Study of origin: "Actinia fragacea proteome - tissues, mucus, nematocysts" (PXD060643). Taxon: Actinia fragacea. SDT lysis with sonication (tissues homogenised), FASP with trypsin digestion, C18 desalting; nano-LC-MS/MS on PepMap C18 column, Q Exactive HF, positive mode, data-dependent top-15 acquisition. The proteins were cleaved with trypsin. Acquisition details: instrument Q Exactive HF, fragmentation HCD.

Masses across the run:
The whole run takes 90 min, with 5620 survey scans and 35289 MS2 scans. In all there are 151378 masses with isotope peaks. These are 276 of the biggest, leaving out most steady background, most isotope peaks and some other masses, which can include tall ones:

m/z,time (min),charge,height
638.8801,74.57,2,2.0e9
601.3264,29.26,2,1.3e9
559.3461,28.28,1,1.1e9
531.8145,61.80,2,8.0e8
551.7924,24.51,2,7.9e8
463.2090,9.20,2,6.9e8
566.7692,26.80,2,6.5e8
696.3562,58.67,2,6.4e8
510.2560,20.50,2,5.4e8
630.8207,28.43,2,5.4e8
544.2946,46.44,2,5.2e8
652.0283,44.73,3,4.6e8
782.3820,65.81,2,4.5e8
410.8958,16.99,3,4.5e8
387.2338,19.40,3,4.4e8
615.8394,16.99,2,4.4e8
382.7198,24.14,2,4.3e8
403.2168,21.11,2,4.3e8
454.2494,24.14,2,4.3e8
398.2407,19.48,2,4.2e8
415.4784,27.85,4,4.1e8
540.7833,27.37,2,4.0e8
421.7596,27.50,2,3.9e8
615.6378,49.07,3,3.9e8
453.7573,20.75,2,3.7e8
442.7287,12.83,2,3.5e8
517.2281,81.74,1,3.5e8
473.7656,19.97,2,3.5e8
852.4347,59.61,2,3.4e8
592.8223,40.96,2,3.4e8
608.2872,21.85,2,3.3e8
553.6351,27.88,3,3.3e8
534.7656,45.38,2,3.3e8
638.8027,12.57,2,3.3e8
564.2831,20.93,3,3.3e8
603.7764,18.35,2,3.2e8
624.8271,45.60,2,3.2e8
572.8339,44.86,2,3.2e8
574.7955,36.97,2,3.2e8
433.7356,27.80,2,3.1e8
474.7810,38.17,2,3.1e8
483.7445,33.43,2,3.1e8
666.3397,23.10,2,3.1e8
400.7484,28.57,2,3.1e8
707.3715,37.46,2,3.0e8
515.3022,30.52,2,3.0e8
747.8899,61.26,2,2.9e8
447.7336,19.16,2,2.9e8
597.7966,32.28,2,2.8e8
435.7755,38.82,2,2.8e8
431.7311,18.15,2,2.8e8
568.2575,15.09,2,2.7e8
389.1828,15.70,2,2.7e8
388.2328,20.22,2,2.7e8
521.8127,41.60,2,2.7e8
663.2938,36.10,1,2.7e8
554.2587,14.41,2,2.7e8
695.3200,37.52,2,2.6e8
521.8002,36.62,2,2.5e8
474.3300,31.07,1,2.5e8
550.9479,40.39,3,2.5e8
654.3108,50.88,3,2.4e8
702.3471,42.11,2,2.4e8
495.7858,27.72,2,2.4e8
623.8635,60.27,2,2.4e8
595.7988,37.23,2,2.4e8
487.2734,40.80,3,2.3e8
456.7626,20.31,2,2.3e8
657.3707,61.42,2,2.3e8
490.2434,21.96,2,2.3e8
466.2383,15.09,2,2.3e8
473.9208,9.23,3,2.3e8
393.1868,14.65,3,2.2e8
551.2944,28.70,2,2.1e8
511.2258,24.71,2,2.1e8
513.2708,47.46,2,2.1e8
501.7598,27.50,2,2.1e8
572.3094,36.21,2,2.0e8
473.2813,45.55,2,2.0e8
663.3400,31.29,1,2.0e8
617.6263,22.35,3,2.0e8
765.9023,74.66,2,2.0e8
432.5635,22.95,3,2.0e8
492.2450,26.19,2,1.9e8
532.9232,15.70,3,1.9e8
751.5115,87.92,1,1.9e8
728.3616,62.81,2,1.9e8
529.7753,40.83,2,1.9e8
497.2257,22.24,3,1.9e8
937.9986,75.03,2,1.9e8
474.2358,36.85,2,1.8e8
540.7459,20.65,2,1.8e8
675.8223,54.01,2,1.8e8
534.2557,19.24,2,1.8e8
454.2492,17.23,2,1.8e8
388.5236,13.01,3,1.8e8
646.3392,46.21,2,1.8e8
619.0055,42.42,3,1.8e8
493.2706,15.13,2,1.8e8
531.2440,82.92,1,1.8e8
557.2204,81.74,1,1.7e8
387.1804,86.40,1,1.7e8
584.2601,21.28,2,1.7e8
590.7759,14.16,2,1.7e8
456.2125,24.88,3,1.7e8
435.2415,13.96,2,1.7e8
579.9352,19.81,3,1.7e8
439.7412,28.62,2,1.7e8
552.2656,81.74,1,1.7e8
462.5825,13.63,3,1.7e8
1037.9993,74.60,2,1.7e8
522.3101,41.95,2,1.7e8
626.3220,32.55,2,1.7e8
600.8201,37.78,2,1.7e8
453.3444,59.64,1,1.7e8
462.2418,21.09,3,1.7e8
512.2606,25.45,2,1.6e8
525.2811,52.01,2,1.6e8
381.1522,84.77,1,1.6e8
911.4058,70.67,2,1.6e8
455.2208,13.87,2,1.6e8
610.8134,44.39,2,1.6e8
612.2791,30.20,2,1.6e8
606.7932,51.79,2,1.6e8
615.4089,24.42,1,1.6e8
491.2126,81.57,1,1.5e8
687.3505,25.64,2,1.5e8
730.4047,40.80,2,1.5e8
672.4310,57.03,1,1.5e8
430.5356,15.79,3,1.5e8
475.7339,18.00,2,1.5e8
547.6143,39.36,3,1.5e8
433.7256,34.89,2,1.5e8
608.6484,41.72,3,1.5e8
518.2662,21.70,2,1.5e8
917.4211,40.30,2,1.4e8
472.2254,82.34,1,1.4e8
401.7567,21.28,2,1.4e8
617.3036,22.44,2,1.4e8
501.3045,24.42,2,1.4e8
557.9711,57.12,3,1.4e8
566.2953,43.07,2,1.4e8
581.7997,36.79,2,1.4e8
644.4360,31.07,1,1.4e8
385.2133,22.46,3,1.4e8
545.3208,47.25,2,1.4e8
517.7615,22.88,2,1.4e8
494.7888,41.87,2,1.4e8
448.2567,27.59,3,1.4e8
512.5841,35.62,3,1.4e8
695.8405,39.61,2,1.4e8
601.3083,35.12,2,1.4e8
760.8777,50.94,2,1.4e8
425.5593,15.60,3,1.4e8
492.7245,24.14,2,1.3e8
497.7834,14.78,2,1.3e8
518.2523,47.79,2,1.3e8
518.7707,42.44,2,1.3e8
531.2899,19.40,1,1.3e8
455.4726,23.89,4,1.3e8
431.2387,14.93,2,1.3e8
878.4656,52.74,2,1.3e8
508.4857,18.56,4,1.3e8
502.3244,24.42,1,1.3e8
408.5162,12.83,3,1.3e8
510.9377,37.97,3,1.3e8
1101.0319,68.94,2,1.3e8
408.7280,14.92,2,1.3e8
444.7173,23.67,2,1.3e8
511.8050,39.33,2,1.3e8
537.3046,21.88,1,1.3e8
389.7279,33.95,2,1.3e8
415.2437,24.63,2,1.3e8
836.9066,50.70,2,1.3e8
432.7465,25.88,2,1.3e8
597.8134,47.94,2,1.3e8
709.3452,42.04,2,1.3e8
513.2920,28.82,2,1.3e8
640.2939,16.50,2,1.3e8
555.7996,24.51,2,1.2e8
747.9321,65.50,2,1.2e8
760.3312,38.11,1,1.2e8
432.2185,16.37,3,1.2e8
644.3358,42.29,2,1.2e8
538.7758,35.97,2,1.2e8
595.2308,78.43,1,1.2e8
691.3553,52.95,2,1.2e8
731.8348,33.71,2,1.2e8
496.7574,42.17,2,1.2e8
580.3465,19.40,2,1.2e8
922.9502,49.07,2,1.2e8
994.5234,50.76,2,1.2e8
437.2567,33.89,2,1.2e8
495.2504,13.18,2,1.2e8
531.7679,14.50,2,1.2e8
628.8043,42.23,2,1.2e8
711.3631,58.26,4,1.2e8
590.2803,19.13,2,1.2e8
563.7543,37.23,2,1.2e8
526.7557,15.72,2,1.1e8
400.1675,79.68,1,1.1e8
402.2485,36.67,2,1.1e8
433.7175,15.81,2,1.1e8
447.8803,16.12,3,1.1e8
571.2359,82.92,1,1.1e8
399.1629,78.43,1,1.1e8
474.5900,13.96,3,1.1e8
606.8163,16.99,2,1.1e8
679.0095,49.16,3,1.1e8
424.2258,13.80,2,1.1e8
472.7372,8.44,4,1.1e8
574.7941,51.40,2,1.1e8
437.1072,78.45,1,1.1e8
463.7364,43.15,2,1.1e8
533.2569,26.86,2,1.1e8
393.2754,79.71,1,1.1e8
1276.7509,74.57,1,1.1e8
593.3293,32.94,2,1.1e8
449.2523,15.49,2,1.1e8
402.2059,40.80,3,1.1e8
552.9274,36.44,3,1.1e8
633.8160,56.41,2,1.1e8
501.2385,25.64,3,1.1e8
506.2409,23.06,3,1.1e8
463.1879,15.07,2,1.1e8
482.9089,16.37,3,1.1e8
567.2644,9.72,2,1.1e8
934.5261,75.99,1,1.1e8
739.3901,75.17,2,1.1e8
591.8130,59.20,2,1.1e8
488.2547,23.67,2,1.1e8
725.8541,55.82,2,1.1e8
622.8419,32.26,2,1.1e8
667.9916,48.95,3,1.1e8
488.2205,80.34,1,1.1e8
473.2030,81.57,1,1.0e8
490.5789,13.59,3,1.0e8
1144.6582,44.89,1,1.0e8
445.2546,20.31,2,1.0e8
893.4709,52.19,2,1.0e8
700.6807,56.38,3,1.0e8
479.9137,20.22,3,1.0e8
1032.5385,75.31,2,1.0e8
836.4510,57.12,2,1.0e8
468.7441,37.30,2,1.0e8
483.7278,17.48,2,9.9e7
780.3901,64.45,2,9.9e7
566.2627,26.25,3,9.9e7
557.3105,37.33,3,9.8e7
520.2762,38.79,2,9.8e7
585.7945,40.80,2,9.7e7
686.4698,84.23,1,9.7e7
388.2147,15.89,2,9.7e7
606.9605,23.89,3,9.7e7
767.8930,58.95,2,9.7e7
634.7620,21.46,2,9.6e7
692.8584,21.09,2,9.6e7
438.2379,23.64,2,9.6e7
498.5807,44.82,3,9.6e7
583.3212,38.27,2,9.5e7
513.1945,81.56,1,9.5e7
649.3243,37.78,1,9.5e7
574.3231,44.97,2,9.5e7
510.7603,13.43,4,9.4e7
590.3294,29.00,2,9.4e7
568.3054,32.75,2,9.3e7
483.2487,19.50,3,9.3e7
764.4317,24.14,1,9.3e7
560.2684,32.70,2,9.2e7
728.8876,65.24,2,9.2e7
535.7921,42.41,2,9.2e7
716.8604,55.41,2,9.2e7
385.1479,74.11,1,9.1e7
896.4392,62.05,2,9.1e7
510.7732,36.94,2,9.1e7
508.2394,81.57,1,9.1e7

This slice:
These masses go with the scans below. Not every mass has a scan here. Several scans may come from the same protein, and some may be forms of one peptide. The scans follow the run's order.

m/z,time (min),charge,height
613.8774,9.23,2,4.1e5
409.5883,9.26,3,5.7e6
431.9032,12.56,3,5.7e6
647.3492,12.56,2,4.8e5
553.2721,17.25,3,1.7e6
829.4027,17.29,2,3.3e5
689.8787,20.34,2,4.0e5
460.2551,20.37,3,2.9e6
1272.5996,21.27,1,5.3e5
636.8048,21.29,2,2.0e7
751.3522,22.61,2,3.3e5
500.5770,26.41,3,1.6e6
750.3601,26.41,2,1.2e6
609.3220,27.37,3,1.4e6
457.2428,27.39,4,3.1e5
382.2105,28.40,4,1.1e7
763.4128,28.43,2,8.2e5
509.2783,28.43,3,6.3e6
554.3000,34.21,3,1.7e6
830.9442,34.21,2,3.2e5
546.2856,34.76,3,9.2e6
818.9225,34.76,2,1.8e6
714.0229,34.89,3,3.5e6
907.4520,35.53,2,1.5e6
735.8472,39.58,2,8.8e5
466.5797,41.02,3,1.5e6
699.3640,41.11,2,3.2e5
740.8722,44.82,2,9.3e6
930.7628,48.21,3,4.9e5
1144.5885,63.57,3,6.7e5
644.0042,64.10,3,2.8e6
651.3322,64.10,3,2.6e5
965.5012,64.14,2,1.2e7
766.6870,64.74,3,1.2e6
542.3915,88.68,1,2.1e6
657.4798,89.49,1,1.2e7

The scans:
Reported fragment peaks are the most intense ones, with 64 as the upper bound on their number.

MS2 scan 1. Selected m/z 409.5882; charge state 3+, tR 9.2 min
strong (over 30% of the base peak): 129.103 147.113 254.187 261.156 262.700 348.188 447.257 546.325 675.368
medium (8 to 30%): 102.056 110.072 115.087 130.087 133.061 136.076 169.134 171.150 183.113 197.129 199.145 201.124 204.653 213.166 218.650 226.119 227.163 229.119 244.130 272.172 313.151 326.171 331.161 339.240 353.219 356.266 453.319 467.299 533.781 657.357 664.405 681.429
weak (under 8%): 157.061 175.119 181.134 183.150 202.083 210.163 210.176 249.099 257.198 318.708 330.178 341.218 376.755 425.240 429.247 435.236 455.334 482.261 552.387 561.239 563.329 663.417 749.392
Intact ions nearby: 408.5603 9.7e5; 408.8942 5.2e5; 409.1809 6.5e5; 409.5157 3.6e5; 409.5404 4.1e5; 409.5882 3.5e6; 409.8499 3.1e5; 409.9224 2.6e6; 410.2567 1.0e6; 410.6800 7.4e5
ID: KKVPVEVVSNK
Assignment confidence: 0.99
Source protein: Filamin-A-like (LOC116305872, A0A6P8IWE9, Actinia tenebrosa)
Ion assignments: y1 +K (147.113), y2 +N (261.156), y3 +S (348.188), y4 +V (447.257), y5 +V (546.325), y6 +E (675.368), b2 +KK (257.198), b2++ (129.103), b3 +V (356.266), b4 +P (453.319), b4++ (227.163), b5 +V (552.387), b6 +E (681.429), b6++ (341.218), y1-NH3 (130.087), y2-NH3 (244.130), y3-H2O (330.178), y3-NH3 (331.161), y4-H2O (429.247), y6-H2O (657.357), b3-NH3 (339.240), b4-NH3++ (218.650), b6-H2O (663.417), b6-NH3 (664.405), int. VP-CO (169.134), int. VV-CO (171.150), int. VP (197.129), int. VV (199.145), int. VE-CO (201.124), int. SN (202.083), int. VE (229.119), int. PVE (326.171), int. VPVE (425.240), imm(E) (102.056)

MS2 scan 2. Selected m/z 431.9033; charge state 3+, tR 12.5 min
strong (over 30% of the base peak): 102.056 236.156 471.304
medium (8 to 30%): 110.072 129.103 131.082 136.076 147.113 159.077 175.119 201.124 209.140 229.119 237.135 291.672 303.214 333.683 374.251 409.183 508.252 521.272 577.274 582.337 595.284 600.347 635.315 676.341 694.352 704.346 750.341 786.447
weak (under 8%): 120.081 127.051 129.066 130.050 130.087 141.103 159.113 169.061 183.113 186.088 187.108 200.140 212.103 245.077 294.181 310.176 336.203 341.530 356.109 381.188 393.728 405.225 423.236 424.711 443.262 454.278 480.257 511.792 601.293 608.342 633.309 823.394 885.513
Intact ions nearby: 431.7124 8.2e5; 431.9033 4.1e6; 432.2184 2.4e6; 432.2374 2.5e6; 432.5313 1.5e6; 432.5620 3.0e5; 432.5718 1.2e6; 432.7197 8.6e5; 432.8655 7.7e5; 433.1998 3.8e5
ID: GDVHVSVEPAKR
Assignment confidence: 0.99
Source protein: Filamin-A-like (LOC116305872, A0A6P8IWE9, Actinia tenebrosa)
Ion assignments: y1 +R (175.119), y2 +K (303.214), y3 +A (374.251), y4 +P (471.304), y4++ (236.156), y5 +E (600.347), y7 +SV (786.447), y7++ (393.728), y8 +V (885.513), y8++ (443.262), y9++ +H (511.792), y9+++ (341.530), b4 (409.183), b5 +V (508.252), b6 +S (595.284), b7 +V (694.352), b8 +E (823.394), y4-NH3 (454.278), y5-H2O (582.337), y5-H2O++ (291.672), b6-H2O (577.274), b7-H2O (676.341), a4 (381.188), a5 (480.257), int. VS-CO (159.113), int. VS (187.108), int. AK (200.140), int. VE-CO (201.124), int. VH-CO (209.140), int. VE (229.119), int. VH (237.135), int. VHV (336.203), int. VHVS (423.236), imm(E) (102.056), imm(H) (110.072)

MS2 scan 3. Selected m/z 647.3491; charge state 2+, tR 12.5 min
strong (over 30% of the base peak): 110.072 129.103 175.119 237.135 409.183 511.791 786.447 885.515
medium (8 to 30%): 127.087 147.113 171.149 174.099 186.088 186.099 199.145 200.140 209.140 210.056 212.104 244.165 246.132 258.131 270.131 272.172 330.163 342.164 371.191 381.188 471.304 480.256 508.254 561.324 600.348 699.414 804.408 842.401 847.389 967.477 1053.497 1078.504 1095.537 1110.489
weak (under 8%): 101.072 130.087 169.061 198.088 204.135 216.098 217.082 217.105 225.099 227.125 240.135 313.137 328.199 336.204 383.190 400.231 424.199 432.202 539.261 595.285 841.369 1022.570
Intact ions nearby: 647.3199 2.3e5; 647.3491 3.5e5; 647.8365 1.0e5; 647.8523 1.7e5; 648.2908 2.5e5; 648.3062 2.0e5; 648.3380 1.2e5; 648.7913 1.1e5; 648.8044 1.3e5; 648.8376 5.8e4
The same neutral mass as scan 2, in a different charge state and at about the same time. Shared peaks include scan 2's b5, b6, y1, y4, y5, y7, y8 and y9++.
ID: GDVHVSVEPAKR
Assignment confidence: 0.99
Source protein: Filamin-A-like (LOC116305872, A0A6P8IWE9, Actinia tenebrosa)
Ion assignments: y1 +R (175.119), y4 +PAK (471.304), y5 +E (600.348), y6 +V (699.414), y7 +S (786.447), y8 +V (885.515), y9 +H (1022.570), y9++ (511.791), y10++ +V (561.324), b4 (409.183), b5 +V (508.254), b6 +S (595.285), a4 (381.188), a5 (480.256), int. AK (200.140), int. VH-CO (209.140), int. VH (237.135), int. VHV (336.204), imm(H) (110.072)

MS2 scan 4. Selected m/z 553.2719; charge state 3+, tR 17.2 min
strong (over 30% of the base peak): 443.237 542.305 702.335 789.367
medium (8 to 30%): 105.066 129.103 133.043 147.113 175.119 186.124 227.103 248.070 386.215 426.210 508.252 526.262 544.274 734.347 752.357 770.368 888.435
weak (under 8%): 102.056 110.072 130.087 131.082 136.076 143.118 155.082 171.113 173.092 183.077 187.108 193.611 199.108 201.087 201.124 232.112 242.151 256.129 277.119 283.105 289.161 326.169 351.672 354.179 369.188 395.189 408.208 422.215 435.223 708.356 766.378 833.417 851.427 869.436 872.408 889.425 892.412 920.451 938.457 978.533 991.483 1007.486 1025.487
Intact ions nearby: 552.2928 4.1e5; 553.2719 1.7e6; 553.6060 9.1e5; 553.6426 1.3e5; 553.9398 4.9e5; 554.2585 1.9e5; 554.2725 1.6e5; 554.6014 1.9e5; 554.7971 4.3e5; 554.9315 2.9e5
ID: EAGKGTPEVSC(+57.02)VGPNR
Assignment confidence: 0.99
Source protein: Filamin-A-like (LOC116305872, A0A6P8IWE9, Actinia tenebrosa)
Ion assignments: y1 +R (175.119), y2 +N (289.161), y3 +P (386.215), y3++ (193.611), y4 +G (443.237), y5 +V (542.305), y6 +C(+57.02) (702.335), y6++ (351.672), y7 +S (789.367), y7++ (395.189), y8 +V (888.435), b2 +EA (201.087), b6 (544.274), b8 +PE (770.368), b9 +V (869.436), b9++ (435.223), y3-NH3 (369.188), y4-NH3 (426.210), b2-H2O (183.077), b6-H2O (526.262), b8-H2O (752.357), b9-H2O (851.427), b10-H2O (938.457), a1 (102.056), a2 (173.092), int. GP (155.082), int. TP-CO (171.113), int. GK (186.124), int. VS (187.108), int. TP (199.108), int. PE (227.103), int. SC(+57.02) (248.070), int. GTP (256.129), int. PEV (326.169), imm(C(cam)) (133.043)

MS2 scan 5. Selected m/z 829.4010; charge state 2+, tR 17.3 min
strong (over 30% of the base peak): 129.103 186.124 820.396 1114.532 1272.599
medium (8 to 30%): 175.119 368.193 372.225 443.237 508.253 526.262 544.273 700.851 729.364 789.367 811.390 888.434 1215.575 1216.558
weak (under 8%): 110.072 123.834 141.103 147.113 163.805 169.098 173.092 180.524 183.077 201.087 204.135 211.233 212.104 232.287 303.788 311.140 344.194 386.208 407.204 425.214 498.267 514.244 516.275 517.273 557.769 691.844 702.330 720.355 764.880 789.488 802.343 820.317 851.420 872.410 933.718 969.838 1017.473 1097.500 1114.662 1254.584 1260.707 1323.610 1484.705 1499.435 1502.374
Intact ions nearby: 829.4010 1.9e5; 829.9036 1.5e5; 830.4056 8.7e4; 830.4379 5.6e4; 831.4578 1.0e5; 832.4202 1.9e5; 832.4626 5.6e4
The same neutral mass as scan 4, at another charge and at about the same time. Shared peaks include scan 4's b2, b6, y1, y4, y6, y7 and y8.
ID: EAGKGTPEVSC(+57.02)VGPNR
Assignment confidence: 0.99
Source protein: Filamin-A-like (LOC116305872, A0A6P8IWE9, Actinia tenebrosa)
Ion assignments: y1 +R (175.119), y4 +GPN (443.237), y6 +C(+57.02)V (702.330), y7 +S (789.367), y8 +V (888.434), y9 +E (1017.473), y10 +P (1114.532), y10++ (557.769), y13++ +KGT (700.851), y14++ +G (729.364), y15++ +A (764.880), b2 +EA (201.087), b4 +GK (386.208), b6 +GT (544.273), b12 (1215.575), b13 +G (1272.599), y10-NH3 (1097.500), y13-H2O++ (691.844), y14-H2O++ (720.355), b2-H2O (183.077), b4-H2O (368.193), b5-H2O (425.214), b6-H2O (526.262), b9-H2O (851.420), b13-H2O (1254.584), a2 (173.092), a6 (516.275), parent-H2O++ (820.396), int. GK (186.124), int. PN (212.104), int. GKGT (344.194)

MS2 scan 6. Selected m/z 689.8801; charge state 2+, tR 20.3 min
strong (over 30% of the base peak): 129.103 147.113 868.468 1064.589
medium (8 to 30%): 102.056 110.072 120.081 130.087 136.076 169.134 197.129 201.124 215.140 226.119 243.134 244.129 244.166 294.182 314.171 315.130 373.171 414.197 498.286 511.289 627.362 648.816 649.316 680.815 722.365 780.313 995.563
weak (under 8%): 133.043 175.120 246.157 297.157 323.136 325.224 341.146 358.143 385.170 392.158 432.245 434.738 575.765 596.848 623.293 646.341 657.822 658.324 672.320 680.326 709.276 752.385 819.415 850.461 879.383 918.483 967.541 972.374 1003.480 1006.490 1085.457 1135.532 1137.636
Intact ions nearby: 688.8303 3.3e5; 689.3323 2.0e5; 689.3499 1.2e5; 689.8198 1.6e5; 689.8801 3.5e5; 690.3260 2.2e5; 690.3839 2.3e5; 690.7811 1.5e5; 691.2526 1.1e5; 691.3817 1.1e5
ID: ADKPVPGSPFHVK
Assignment confidence: 0.99
Source protein: Filamin-A-like (LOC116305872, A0A6P8IWE9, Actinia tenebrosa)
Ion assignments: y1 +K (147.113), y5 (627.362), y8 +PGS (868.468), y8++ (434.738), y9 +V (967.541), y10 +P (1064.589), y11++ +K (596.848), b5 (511.289), y1-H2O (129.103), y1-NH3 (130.087), y8-H2O (850.461), b3-H2O (297.157), int. PVP (294.182), int. KPV (325.224), int. PGSPFH (623.293), imm(H) (110.072), imm(F) (120.081)

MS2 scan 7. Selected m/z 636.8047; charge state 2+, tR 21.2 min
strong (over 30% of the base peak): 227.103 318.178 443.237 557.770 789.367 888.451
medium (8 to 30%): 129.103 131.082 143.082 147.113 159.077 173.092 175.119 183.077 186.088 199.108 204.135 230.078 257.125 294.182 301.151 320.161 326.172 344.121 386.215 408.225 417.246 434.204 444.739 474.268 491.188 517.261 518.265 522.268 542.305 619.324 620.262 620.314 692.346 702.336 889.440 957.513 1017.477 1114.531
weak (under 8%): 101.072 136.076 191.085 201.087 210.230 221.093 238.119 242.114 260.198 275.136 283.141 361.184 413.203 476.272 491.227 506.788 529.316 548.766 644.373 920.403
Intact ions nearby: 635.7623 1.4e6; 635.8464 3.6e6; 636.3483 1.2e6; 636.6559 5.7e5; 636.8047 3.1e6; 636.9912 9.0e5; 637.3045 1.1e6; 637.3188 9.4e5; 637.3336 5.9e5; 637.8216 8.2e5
Against scan 5, this peptide measures about 385.19 Da lighter. The peaks in common include scan 5's y1, y4, y6, y7, y9, y10 and y10++. Moved by the same mass: scan 5's b6 to 159.077 (b2 here).
ID: GTPEVSC(+57.02)VGPNR
Assignment confidence: 0.99
Source protein: Filamin-A-like (LOC116305872, A0A6P8IWE9, Actinia tenebrosa)
Ion assignments: y1 +R (175.119), y3 +PN (386.215), y4 +G (443.237), y5 +V (542.305), y6 +C(+57.02) (702.336), y7 +S (789.367), y9 +EV (1017.477), y10 +P (1114.531), y10++ (557.770), b2 +GT (159.077), y10-H2O++ (548.766), b3-H2O (238.119), a2 (131.082), int. PEV (326.172), int. PEVS (413.203)

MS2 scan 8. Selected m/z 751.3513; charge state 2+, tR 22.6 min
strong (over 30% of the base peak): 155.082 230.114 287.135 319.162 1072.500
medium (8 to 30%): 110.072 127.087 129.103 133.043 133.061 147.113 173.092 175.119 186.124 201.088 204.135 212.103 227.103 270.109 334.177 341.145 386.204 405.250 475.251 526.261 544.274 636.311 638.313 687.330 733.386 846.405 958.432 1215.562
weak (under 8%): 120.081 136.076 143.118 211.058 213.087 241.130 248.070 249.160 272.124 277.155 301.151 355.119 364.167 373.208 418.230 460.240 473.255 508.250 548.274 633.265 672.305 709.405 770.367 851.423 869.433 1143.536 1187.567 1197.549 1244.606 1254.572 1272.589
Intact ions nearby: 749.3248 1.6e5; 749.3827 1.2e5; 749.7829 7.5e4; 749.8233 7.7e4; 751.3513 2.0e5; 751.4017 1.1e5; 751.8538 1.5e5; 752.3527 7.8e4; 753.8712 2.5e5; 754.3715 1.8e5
Against scan 5, the neutral mass is about 156.10 Da lighter. Shared peaks include scan 5's b2, b4, b6, b12 and b13. Shifted by that mass: that scan's y4 to 287.135 (y3 here), y7 to 633.265 (y6 here), y10 to 958.432 (y9 here).
ID: EAGKGTPEVSC(+57.02)VGPN
Assignment confidence: 0.99
Source protein: Filamin-A-like (LOC116305872, A0A6P8IWE9, Actinia tenebrosa)
Ion assignments: y1 +N (133.061), y2 +P (230.114), y3 +G (287.135), y6 +SC(+57.02)V (633.265), y9 +PEV (958.432), y12 +KGT (1244.606), b2 +EA (201.088), b4 +GK (386.204), b6 +GT (544.274), b8 +PE (770.367), b9 +V (869.433), b12 +SC(+57.02)V (1215.562), b13 +G (1272.589), y2-H2O (212.103), y2-NH3 (213.087), y3-NH3 (270.109), b6-H2O (526.261), b9-H2O (851.423), b12-H2O (1197.549), b13-H2O (1254.572), a2 (173.092), a12 (1187.567), int. GP-CO (127.087), int. GP (155.082), int. GK (186.124), int. PE (227.103), int. SC(+57.02) (248.070), int. PEVSC(+57.02)V (672.305), imm(C(cam)) (133.043)

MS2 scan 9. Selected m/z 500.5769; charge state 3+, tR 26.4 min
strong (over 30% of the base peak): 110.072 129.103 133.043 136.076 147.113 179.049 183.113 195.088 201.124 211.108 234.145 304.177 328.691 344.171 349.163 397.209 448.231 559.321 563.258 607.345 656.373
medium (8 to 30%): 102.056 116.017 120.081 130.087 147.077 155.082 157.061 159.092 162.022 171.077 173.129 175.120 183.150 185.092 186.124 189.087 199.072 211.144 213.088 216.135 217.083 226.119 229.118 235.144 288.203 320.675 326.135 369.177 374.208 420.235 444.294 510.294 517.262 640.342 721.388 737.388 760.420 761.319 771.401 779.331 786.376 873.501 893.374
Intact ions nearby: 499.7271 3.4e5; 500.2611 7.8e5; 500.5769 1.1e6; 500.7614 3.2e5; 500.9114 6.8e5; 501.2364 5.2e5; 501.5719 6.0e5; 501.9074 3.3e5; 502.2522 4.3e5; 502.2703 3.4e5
ID: HGPGVDTDNPLYSK
Assignment confidence: 0.99
Source protein: Filamin-A-like (LOC116305872, A0A6P8IWE9, Actinia tenebrosa)
Ion assignments: y1 +K (147.113), y2 +S (234.145), y3 +Y (397.209), y4 +L (510.294), y5 +P (607.345), y5++ (304.177), y6 +N (721.388), b2 +HG (195.088), b4 +PG (349.163), b5 +V (448.231), b6 +D (563.258), b8 +TD (779.331), b9 +N (893.374), y1-H2O (129.103), y1-NH3 (130.087), y2-H2O (216.135), b8-H2O (761.319), a5 (420.235), int. PGVD (369.177), int. PLY (374.208), imm(H) (110.072), imm(Y) (136.076)

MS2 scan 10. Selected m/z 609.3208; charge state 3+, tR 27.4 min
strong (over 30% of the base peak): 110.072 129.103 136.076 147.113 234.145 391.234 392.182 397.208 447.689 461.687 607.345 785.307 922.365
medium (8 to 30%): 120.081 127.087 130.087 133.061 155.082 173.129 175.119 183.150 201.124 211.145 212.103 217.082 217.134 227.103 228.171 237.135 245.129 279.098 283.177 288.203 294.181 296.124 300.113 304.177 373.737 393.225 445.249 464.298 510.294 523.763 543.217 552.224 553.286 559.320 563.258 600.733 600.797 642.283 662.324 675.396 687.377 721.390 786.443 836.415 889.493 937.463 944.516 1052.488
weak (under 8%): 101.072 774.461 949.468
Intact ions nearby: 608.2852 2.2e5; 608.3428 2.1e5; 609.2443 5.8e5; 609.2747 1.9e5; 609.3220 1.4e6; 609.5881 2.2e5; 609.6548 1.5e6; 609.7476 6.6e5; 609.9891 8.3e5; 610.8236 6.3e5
Relative to scan 9, this peptide measures about 326.23 Da heavier. Shared peaks include scan 9's y1, y2, y3, y4, y5, y5++ and y6. Shifted by that mass: that scan's b4 to 675.396 (b7 here), b5 to 774.461 (b8 here), b6 to 889.493 (b9 here).
ID: VKVHGPGVDTDNPLYSK
Assignment confidence: 0.99
Source protein: Filamin-A-like (LOC116305872, A0A6P8IWE9, Actinia tenebrosa)
Ion assignments: y1 +K (147.113), y2 +S (234.145), y3 +Y (397.208), y4 +L (510.294), y5 +P (607.345), y5++ (304.177), y6 +N (721.390), y7 +D (836.415), y8 +T (937.463), y9 +D (1052.488), b2 +VK (228.171), b4 +VH (464.298), b7 +GPG (675.396), b8 +V (774.461), b9 +D (889.493), b9++ (445.249), b11++ +TD (553.286), y1-H2O (129.103), y1-NH3 (130.087), b2-NH3 (211.145), int. GPG (212.103), imm(H) (110.072), imm(Y) (136.076)
Further peaks fit a co-eluting peptide: DGTGTVQAAELR (2+), giving y1 (175.119), y2 (288.203), y5 (559.320), y6 (687.377), y7 (786.443), y9 (944.516)

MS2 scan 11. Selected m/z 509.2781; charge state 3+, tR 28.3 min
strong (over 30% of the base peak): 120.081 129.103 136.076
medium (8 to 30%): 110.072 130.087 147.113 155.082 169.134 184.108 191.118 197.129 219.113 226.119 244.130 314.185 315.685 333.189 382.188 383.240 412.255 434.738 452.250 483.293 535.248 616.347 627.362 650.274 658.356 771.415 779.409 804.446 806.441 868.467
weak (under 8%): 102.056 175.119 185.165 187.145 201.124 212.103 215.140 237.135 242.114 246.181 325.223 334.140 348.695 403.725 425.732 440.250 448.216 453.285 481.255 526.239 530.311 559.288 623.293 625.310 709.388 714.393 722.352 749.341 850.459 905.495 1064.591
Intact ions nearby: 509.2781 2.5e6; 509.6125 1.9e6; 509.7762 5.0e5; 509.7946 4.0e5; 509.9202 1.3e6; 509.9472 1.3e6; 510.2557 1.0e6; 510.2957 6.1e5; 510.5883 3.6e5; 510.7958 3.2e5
Against scan 6, the neutral mass is about 147.07 Da heavier. The peaks in common include that scan's y1, y5, y8, y8++ and y10. Shifted by that mass: that scan's b5 to 658.356 (b6 here).
ID: FADKPVPGSPFHVK
Assignment confidence: 0.99
Source protein: Filamin-A-like (LOC116305872, A0A6P8IWE9, Actinia tenebrosa)
Ion assignments: y1 +K (147.113), y2 +V (246.181), y3 +H (383.240), y4 +F (530.311), y5 +P (627.362), y5++ (314.185), y6 +S (714.393), y7 +G (771.415), y8 +P (868.467), y8++ (434.738), y10 +PV (1064.591), b2 +FA (219.113), b3 +D (334.140), b5 +KP (559.288), b6 +V (658.356), y1-H2O (129.103), y1-NH3 (130.087), y6-H2O++ (348.695), y8-H2O (850.459), y8-H2O++ (425.732), a2 (191.118), int. PG (155.082), int. PV-CO (169.134), int. PV (197.129), int. HV (237.135), int. PGS (242.114), int. DK (244.130), int. KPV (325.223), int. PFH (382.188), int. DKPV (440.250), int. PFHV (481.255), int. PGSPFH (623.293), imm(H) (110.072), imm(F) (120.081)
Further peaks fit a co-eluting peptide: KGPGLYYVDSDGTR (3+), giving y1 (175.119), y3 (333.189), y4 (448.216), b5 (453.285), y5 (535.248), b6 (616.347), y6 (650.274), y7 (749.341), b7 (779.409)

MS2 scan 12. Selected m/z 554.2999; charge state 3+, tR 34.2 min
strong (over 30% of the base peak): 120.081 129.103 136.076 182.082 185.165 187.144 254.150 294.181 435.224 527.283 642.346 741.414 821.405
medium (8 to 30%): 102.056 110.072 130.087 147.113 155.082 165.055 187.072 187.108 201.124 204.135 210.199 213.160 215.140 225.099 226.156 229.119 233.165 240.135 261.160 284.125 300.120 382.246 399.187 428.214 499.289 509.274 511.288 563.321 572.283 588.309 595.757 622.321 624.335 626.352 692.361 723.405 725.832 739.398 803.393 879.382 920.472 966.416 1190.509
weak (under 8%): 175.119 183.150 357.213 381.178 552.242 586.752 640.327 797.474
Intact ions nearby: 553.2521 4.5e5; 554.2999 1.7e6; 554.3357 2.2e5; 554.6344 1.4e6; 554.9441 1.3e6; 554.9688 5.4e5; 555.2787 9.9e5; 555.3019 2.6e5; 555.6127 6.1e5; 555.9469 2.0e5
ID: TIKPDSVVEEKPGVY
Assignment confidence: 0.99
Source protein: Filamin-A-like (LOC116305872, A0A6P8IWE9, Actinia tenebrosa)
Ion assignments: y1 +Y (182.082), y4 +PGV (435.224), y5 +K (563.321), y6 +E (692.361), y7 +E (821.405), y8 +V (920.472), b2 +TI (215.140), b6 (642.346), b7 +V (741.414), y7-H2O (803.393), b6-H2O (624.335), b7-H2O (723.405), a2 (187.144), int. PGV (254.150), int. PDS (300.120), int. KPGV (382.246), int. PDSV (399.187), int. KPDS (428.214), imm(E) (102.056), imm(Y) (136.076)

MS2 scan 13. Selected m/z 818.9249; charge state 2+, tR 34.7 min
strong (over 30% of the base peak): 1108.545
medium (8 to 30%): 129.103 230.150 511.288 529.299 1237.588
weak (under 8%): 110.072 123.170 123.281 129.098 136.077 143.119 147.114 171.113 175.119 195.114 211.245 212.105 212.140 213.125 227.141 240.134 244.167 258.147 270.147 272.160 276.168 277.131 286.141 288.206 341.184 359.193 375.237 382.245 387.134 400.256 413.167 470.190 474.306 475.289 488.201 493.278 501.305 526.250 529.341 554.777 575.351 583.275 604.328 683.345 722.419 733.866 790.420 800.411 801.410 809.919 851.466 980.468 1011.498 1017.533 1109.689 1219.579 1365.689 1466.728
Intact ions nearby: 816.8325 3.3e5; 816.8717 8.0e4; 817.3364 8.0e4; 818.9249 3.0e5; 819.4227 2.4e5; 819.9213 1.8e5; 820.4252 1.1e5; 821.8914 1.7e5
ID: GLTKEPC(+57.02)EFTVVTR
Assignment confidence: 0.99
Source protein: Filamin-A-like (LOC116305872, A0A6P8IWE9, Actinia tenebrosa)
Ion assignments: y1 +R (175.119), y2 +T (276.168), y3 +V (375.237), y4 +V (474.306), y5 +T (575.351), y6 +F (722.419), y7 +E (851.466), y8 +C(+57.02) (1011.498), y9 +P (1108.545), y9++ (554.777), y10 +E (1237.588), y11 +K (1365.689), y11++ (683.345), y12 +T (1466.728), y12++ (733.866), y13++ +L (790.420), b2 +GL (171.113), b3 +T (272.160), b4 +K (400.256), b5 +E (529.299), y10-H2O (1219.579), b4-H2O (382.245), b5-H2O (511.288), a2 (143.119), a3 (244.167), a5 (501.305), parent-H2O++ (809.919), int. TK-H2O (212.140), int. TK (230.150), int. KE-H2O (240.134), int. KE (258.147), int. TKE-H2O (341.184), int. TKE (359.193), int. EPC(+57.02) (387.134)

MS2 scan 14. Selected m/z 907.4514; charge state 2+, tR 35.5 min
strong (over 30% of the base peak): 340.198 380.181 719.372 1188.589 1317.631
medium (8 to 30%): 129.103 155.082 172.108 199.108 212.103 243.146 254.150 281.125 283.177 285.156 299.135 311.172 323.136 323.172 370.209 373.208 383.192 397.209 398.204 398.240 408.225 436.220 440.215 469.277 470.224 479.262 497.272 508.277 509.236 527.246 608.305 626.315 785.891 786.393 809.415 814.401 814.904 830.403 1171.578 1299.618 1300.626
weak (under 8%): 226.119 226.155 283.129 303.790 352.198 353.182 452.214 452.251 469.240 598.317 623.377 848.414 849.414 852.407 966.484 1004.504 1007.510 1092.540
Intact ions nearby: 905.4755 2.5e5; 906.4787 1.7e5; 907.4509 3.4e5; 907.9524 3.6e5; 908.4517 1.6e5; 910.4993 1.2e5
ID: VSGPGVEPSGVEPNKPTY
Assignment confidence: 0.99
Source protein: Filamin-A-like (LOC116305872, A0A6P8IWE9, Actinia tenebrosa)
Ion assignments: y2 +TY (283.129), y3 +P (380.181), y4 +K (508.277), y6 +PN (719.372), y7 +E (848.414), y9 +GV (1004.504), y11 +PS (1188.589), y12 +E (1317.631), y15++ +PGV (785.891), y16++ +G (814.401), b5 (398.204), b6 +V (497.272), b7 +E (626.315), b11 (966.484), y7-H2O (830.403), y12-H2O (1299.618), b3-H2O (226.119), b4-H2O (323.172), b6-H2O (479.262), b7-H2O (608.305), b10-H2O (849.414), a5 (370.209), a6 (469.277), a7 (598.317), int. GP (155.082), int. PT (199.108), int. PN (212.103), int. KP (226.155), int. NK (243.146), int. PGV (254.150), int. SGPG (299.135), int. GPGV (311.172), int. PNK (340.198), int. PGVE (383.192), int. VEPN (440.215), int. EPNK (469.240), int. PSGVE (470.224), y15++ 13C (786.393), y16++ 13C (814.904), y12-H2O 13C (1300.626)

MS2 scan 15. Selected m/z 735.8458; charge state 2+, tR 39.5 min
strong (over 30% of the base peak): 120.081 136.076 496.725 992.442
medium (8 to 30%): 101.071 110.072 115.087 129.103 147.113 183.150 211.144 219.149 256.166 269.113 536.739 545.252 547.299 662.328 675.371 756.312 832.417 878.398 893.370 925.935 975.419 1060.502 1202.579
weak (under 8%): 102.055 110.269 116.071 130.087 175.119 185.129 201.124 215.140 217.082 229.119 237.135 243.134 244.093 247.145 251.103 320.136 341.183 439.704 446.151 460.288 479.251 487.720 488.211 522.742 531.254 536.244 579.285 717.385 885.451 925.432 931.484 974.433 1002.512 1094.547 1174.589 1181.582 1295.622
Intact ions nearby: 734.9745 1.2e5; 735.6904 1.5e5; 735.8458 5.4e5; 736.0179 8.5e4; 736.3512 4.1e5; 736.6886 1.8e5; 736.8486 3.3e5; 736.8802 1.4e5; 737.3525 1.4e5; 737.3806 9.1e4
ID: VHGPGVDTDNPLYS
Assignment confidence: 0.99
Source protein: Filamin-A-like (LOC116305872, A0A6P8IWE9, Actinia tenebrosa)
Ion assignments: y2 +YS (269.113), y4 +PL (479.251), b2 +VH (237.135), b6 (547.299), b7 +D (662.328), b9 +TD (878.398), b9++ (439.704), b10 +N (992.442), b10++ (496.725), b11++ +P (545.252), b12 +L (1202.579), y2-H2O (251.103), b10-H2O (974.433), b10-NH3 (975.419), b10-H2O++ (487.720), b10-NH3++ (488.211), b11-H2O++ (536.244), b11-NH3++ (536.739), a12 (1174.589), int. PL-CO (183.150), int. PL (211.144), int. DT (217.082), int. DTDN (446.151), imm(H) (110.072), imm(Y) (136.076)

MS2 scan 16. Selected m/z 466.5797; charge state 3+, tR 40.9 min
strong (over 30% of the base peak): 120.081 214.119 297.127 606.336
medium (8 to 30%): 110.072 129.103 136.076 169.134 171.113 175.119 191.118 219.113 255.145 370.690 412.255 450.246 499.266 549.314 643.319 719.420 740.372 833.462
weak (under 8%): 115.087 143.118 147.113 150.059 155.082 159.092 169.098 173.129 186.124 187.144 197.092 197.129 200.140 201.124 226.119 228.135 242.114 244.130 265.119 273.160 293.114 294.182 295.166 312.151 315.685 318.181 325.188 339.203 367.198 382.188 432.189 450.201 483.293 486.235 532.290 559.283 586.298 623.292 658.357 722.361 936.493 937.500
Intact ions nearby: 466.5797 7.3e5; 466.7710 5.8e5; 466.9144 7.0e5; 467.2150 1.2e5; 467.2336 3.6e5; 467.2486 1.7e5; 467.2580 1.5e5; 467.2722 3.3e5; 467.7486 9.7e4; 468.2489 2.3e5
Compared with scan 11, this peptide measures about 128.10 Da lighter. The peaks in common include that scan's b2, b5 and b6. Moved by the same mass: scan 11's y3 to 255.145 (y2 here), y5 to 499.266 (y4 here), y6 to 586.298 (y5 here), y7 to 643.319 (y6 here), y8 to 740.372 (y7 here).
ID: FADKPVPGSPFHV
Assignment confidence: 0.99
Source protein: Filamin-A-like (LOC116305872, A0A6P8IWE9, Actinia tenebrosa)
Ion assignments: y2 +HV (255.145), y4 +PF (499.266), y5 +S (586.298), y6 +G (643.319), y7 +P (740.372), y7++ (370.690), y9 +PV (936.493), b2 +FA (219.113), b5 +DKP (559.283), b6 +V (658.357), y7-H2O (722.361), a2 (191.118), int. PGS (242.114), int. PVP (294.182), int. PFH (382.188), int. PGSPF (486.235), int. PGSPFH (623.292), imm(H) (110.072), imm(F) (120.081), y9 13C (937.500)

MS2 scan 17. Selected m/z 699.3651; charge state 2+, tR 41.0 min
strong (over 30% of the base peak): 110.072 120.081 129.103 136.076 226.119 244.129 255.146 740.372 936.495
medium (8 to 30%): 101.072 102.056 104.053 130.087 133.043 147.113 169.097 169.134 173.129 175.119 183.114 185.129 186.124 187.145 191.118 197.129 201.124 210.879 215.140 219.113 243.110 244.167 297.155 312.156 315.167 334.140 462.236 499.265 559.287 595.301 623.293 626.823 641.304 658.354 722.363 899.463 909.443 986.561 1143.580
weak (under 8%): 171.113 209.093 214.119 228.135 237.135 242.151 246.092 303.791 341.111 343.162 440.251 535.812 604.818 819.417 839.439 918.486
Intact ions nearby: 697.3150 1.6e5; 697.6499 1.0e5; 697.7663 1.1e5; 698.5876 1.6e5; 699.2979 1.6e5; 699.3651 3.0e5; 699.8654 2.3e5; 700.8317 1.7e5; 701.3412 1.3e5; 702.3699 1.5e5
Same neutral mass as scan 16, at another charge and at about the same time. Shared peaks include that scan's b2, b5, b6, y2, y4, y7 and y9.
ID: FADKPVPGSPFHV
Assignment confidence: 0.99
Source protein: Filamin-A-like (LOC116305872, A0A6P8IWE9, Actinia tenebrosa)
Ion assignments: y2 +HV (255.146), y4 +PF (499.265), y7 +PGS (740.372), y8 +V (839.439), y9 +P (936.495), b2 +FA (219.113), b3 +D (334.140), b4 +K (462.236), b5 +P (559.287), b6 +V (658.354), b9 +PGS (899.463), b11 +PF (1143.580), y2-H2O (237.135), y7-H2O (722.363), y9-H2O (918.486), a2 (191.118), int. PV-CO (169.134), int. PV (197.129), int. DK (244.129), int. ADK (315.167), int. DKPV (440.251), int. PGSPFH (623.293), imm(H) (110.072), imm(F) (120.081)

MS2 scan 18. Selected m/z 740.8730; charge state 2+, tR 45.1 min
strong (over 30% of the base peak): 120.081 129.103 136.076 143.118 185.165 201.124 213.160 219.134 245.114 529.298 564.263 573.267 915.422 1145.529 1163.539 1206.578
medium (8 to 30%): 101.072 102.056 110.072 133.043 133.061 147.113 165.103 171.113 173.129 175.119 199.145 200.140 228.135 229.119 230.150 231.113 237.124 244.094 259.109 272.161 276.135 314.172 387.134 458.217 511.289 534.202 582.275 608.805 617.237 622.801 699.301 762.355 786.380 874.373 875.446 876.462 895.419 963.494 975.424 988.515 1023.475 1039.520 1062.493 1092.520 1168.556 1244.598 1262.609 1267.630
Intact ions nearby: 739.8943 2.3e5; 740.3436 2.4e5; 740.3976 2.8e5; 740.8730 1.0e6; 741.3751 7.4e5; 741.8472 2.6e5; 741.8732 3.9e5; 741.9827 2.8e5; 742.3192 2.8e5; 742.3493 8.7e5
Compared with scan 13, the neutral mass is about 156.10 Da lighter. Recurring here: scan 13's b2, b3 and b5. Shifted by that mass: that scan's y3 to 219.134 (y2 here).
ID: GLTKEPC(+57.02)EFTVVT
Assignment confidence: 0.99
Source protein: Filamin-A-like (LOC116305872, A0A6P8IWE9, Actinia tenebrosa)
Ion assignments: y2 +VT (219.134), b2 +GL (171.113), b3 +T (272.161), b5 +KE (529.298), b7 +PC(+57.02) (786.380), b8 +E (915.422), b8++ (458.217), b9 +F (1062.493), b10 +T (1163.539), b10++ (582.275), b11 +V (1262.609), y1-H2O (102.056), y2-H2O (201.124), b5-H2O (511.289), b10-H2O (1145.529), b10-H2O++ (573.267), b11-H2O (1244.598), b11-H2O++ (622.801), a2 (143.118), int. VV (199.145), int. TK (230.150), int. EPC(+57.02) (387.134), int. PC(+57.02)EF (534.202), imm(F) (120.081), imm(C(cam)) (133.043)

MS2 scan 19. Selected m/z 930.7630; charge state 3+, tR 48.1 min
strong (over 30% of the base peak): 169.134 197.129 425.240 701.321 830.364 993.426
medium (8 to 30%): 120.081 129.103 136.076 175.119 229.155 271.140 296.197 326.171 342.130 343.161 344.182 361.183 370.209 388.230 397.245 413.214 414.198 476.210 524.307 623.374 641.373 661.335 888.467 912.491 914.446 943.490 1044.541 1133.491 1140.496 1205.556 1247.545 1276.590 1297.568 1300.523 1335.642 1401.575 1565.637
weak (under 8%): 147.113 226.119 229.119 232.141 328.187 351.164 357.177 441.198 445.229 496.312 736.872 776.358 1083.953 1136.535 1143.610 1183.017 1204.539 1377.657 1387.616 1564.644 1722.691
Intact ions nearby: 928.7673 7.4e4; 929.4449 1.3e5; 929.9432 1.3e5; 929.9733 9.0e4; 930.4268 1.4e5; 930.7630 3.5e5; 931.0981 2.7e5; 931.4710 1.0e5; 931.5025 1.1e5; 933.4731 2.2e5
ID: VPVEVVSNKDGTYTC(+57.02)FYEPQDEGR picked at isotope +1
Assignment confidence: 0.99
Source protein: Filamin-A-like (LOC116305872, A0A6P8IWE9, Actinia tenebrosa)
Ion assignments: y1 +R (175.119), y2 +G (232.141), y3 +E (361.183), y4 +D (476.210), y6 +PQ (701.321), y6++ (351.164), y7 +E (830.364), y8 +Y (993.426), y9 +F (1140.496), y10 +C(+57.02) (1300.523), y11 +T (1401.575), y12 +Y (1564.644), y18++ (1083.953), y19++ +V (1133.491), y20++ +V (1183.017), y21++ +E (1247.545), b2 +VP (197.129), b3 +V (296.197), b4 +E (425.240), b5 +V (524.307), b6 +V (623.374), b14-NH3++ (736.872), a2 (169.134), a4 (397.245), a5 (496.312), int. PQ (226.119), int. VE (229.119), int. PVE (326.171), int. VEV (328.187), imm(F) (120.081), imm(Y) (136.076), y12 13C (1565.637)

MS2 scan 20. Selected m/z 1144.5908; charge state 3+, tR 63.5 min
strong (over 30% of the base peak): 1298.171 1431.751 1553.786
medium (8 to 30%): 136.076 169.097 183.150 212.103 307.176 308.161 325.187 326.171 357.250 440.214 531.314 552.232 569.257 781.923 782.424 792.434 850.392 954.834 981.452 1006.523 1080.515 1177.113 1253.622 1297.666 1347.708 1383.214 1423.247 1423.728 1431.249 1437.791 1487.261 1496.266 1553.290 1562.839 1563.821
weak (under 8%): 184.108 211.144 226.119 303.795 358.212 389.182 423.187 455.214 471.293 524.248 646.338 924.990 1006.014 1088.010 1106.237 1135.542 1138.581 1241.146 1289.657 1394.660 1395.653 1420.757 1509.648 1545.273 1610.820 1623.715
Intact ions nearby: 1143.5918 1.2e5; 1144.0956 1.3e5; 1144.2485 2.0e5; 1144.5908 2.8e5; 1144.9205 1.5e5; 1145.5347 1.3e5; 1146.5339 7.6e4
ID: NPIDEPAVNQ(+0.98)ELVYAVDARPVEAFPSHNPIK picked at isotope +1
Assignment confidence: 0.50
Competing matches: NPIDEPAVN(+0.98)QELVYAVDARPVEAFPSHNPIK picked at isotope +1 - 0.30
Source protein: Filamin-A-like (LOC116305872, A0A6P8IWE9, Actinia tenebrosa)
Ion assignments, taking the likeliest candidate: y3 +PIK (357.250), y4 +N (471.293), y7 +PSH (792.434), y14 (1562.839), y14++ (781.923), y18++ (1006.014), y22++ (1241.146), y23++ +N (1298.171), y24++ +V (1347.708), y25++ +A (1383.214), y26++ +P (1431.751), y27++ +E (1496.266), y28++ +D (1553.786), y30+++ +PI (1106.237), b2 +NP (212.103), b3 +I (325.187), b4 +D (440.214), b5 +E (569.257), y23-NH3++ (1289.657), y26-NH3++ (1423.247), y27-H2O++ (1487.261), y28-NH3++ (1545.273), b3-H2O (307.176), b3-NH3 (308.161), b4-NH3 (423.187), b5-NH3 (552.232), a2 (184.108), parent-NH3+++ (1138.581), int. PA (169.097), int. PI-CO (183.150), int. PI (211.144), int. PID (326.171), int. PIDE (455.214), imm(Y) (136.076), y14++ 13C (782.424), y18++ 13C (1006.523)

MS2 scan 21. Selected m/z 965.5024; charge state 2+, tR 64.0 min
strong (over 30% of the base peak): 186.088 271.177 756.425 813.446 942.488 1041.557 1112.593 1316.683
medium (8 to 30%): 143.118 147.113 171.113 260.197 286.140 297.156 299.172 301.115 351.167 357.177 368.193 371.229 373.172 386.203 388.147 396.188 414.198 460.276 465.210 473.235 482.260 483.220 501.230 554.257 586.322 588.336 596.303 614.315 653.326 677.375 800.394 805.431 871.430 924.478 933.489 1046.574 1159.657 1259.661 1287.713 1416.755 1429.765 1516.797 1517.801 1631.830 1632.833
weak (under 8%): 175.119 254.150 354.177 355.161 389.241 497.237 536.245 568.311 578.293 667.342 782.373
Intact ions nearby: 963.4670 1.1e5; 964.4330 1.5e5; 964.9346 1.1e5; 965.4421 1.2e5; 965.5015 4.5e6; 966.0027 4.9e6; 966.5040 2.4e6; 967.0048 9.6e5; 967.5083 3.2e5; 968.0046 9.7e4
ID: GAGIDSLGFAVEGPAQAEIK
Assignment confidence: 0.99
Source protein: Filamin-A-like (LOC116305872, A0A6P8IWE9, Actinia tenebrosa)
Ion assignments: y1 +K (147.113), y2 +I (260.197), y3 +E (389.241), y4 +A (460.276), y5 +Q (588.336), y7 +PA (756.425), y8 +G (813.446), y9 +E (942.488), y10 +V (1041.557), y11 +A (1112.593), y12 +F (1259.661), y13 +G (1316.683), y14 +L (1429.765), y15 +S (1516.797), y16 +D (1631.830), b3 +GAG (186.088), b4 +I (299.172), b5 +D (414.198), b6 +S (501.230), b7 +L (614.315), y3-H2O (371.229), y9-H2O (924.478), b5-H2O (396.188), b6-H2O (483.220), b7-H2O (596.303), b8-H2O (653.326), b9-H2O (800.394), b10-H2O (871.430), a4 (271.177), a5 (386.203), a6 (473.235), a7 (586.322), int. GI-CO (143.118), int. GI (171.113), int. GID (286.140), int. PAQ (297.156), int. GPAQ (354.177), int. EGPA (355.161), int. AGID (357.177), int. PAQA (368.193), int. GIDS (373.172), int. PAQAE (497.237), y15 13C (1517.801), y16 13C (1632.833)

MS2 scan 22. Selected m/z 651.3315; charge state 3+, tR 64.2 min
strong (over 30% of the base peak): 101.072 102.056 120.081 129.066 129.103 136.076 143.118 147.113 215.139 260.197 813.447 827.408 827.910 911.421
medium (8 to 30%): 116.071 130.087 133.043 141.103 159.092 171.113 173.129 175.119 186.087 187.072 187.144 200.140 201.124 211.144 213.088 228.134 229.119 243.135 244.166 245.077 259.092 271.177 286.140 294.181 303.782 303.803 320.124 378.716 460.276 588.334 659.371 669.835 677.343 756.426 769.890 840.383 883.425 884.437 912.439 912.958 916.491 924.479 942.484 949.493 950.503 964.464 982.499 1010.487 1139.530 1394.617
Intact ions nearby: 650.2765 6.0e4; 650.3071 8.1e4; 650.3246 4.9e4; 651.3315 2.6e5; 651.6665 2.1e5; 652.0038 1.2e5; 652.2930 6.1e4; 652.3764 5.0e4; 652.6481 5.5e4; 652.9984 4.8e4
ID: no peptide assigned

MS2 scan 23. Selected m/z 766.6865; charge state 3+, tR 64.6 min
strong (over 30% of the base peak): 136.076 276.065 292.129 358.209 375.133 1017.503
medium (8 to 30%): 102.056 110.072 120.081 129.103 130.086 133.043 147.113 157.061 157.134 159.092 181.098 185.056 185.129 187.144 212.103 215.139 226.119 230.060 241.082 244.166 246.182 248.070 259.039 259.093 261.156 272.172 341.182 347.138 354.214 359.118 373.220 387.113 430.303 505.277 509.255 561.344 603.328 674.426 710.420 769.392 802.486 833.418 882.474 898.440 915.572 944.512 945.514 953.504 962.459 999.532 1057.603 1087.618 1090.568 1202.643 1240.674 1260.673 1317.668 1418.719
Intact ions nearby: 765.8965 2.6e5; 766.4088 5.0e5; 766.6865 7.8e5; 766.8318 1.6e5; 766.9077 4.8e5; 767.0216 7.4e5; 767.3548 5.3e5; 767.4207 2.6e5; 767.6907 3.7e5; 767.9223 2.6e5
ID: no confident match

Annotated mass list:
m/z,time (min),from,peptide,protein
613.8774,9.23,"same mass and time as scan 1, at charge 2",KKVPVEVVSNK,Filamin-A-like (A0A6P8IWE9)
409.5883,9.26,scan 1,KKVPVEVVSNK,Filamin-A-like (A0A6P8IWE9)
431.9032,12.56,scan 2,GDVHVSVEPAKR,Filamin-A-like (A0A6P8IWE9)
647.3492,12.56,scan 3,GDVHVSVEPAKR,Filamin-A-like (A0A6P8IWE9)
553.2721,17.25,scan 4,EAGKGTPEVSC(+57.02)VGPNR,Filamin-A-like (A0A6P8IWE9)
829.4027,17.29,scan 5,EAGKGTPEVSC(+57.02)VGPNR,Filamin-A-like (A0A6P8IWE9)
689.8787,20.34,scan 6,ADKPVPGSPFHVK,Filamin-A-like (A0A6P8IWE9)
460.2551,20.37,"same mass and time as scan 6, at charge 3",ADKPVPGSPFHVK,Filamin-A-like (A0A6P8IWE9)
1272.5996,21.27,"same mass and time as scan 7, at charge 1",GTPEVSC(+57.02)VGPNR,Filamin-A-like (A0A6P8IWE9)
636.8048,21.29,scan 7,GTPEVSC(+57.02)VGPNR,Filamin-A-like (A0A6P8IWE9)
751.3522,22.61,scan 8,EAGKGTPEVSC(+57.02)VGPN,Filamin-A-like (A0A6P8IWE9)
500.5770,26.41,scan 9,HGPGVDTDNPLYSK,Filamin-A-like (A0A6P8IWE9)
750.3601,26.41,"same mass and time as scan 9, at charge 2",HGPGVDTDNPLYSK,Filamin-A-like (A0A6P8IWE9)
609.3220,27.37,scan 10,VKVHGPGVDTDNPLYSK,Filamin-A-like (A0A6P8IWE9)
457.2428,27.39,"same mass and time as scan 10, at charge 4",VKVHGPGVDTDNPLYSK,Filamin-A-like (A0A6P8IWE9)
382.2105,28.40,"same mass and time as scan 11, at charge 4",FADKPVPGSPFHVK,Filamin-A-like (A0A6P8IWE9)
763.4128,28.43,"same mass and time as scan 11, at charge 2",FADKPVPGSPFHVK,Filamin-A-like (A0A6P8IWE9)
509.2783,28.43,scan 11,FADKPVPGSPFHVK,Filamin-A-like (A0A6P8IWE9)
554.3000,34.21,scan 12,TIKPDSVVEEKPGVY,Filamin-A-like (A0A6P8IWE9)
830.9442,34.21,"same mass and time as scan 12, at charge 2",TIKPDSVVEEKPGVY,Filamin-A-like (A0A6P8IWE9)
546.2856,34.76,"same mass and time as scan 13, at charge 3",GLTKEPC(+57.02)EFTVVTR,Filamin-A-like (A0A6P8IWE9)
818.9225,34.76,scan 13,GLTKEPC(+57.02)EFTVVTR,Filamin-A-like (A0A6P8IWE9)
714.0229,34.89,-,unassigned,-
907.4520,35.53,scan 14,VSGPGVEPSGVEPNKPTY,Filamin-A-like (A0A6P8IWE9)
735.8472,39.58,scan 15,VHGPGVDTDNPLYS,Filamin-A-like (A0A6P8IWE9)
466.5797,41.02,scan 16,FADKPVPGSPFHV,Filamin-A-like (A0A6P8IWE9)
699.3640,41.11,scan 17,FADKPVPGSPFHV,Filamin-A-like (A0A6P8IWE9)
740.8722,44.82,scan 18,GLTKEPC(+57.02)EFTVVT,Filamin-A-like (A0A6P8IWE9)
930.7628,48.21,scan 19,VPVEVVSNKDGTYTC(+57.02)FYEPQDEGR picked at isotope +1,Filamin-A-like (A0A6P8IWE9)
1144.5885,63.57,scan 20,NPIDEPAVNQ(+0.98)ELVYAVDARPVEAFPSHNPIK picked at isotope +1 (uncertain),Filamin-A-like (A0A6P8IWE9)
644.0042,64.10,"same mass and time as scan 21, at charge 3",GAGIDSLGFAVEGPAQAEIK,Filamin-A-like (A0A6P8IWE9)
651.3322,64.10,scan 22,unassigned,-
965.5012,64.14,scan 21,GAGIDSLGFAVEGPAQAEIK,Filamin-A-like (A0A6P8IWE9)
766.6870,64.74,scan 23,unassigned,-
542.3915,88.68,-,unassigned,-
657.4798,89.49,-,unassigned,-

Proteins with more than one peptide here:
- Scans 1, 2, 3, 4, 5, 6, 7, 8, 9, 10, 11, 12, 13, 14, 15, 16, 17, 18, 19, 20 and 21: 18 peptides of Filamin-A-like (LOC116305872, A0A6P8IWE9, Actinia tenebrosa). These scans cover residues 587-606, 943-960, 971-982, 1229-1245, 1273-1287, 1449-1490, 1497-1510, 1526-1556 and 1629-1642 of its 2923 residues.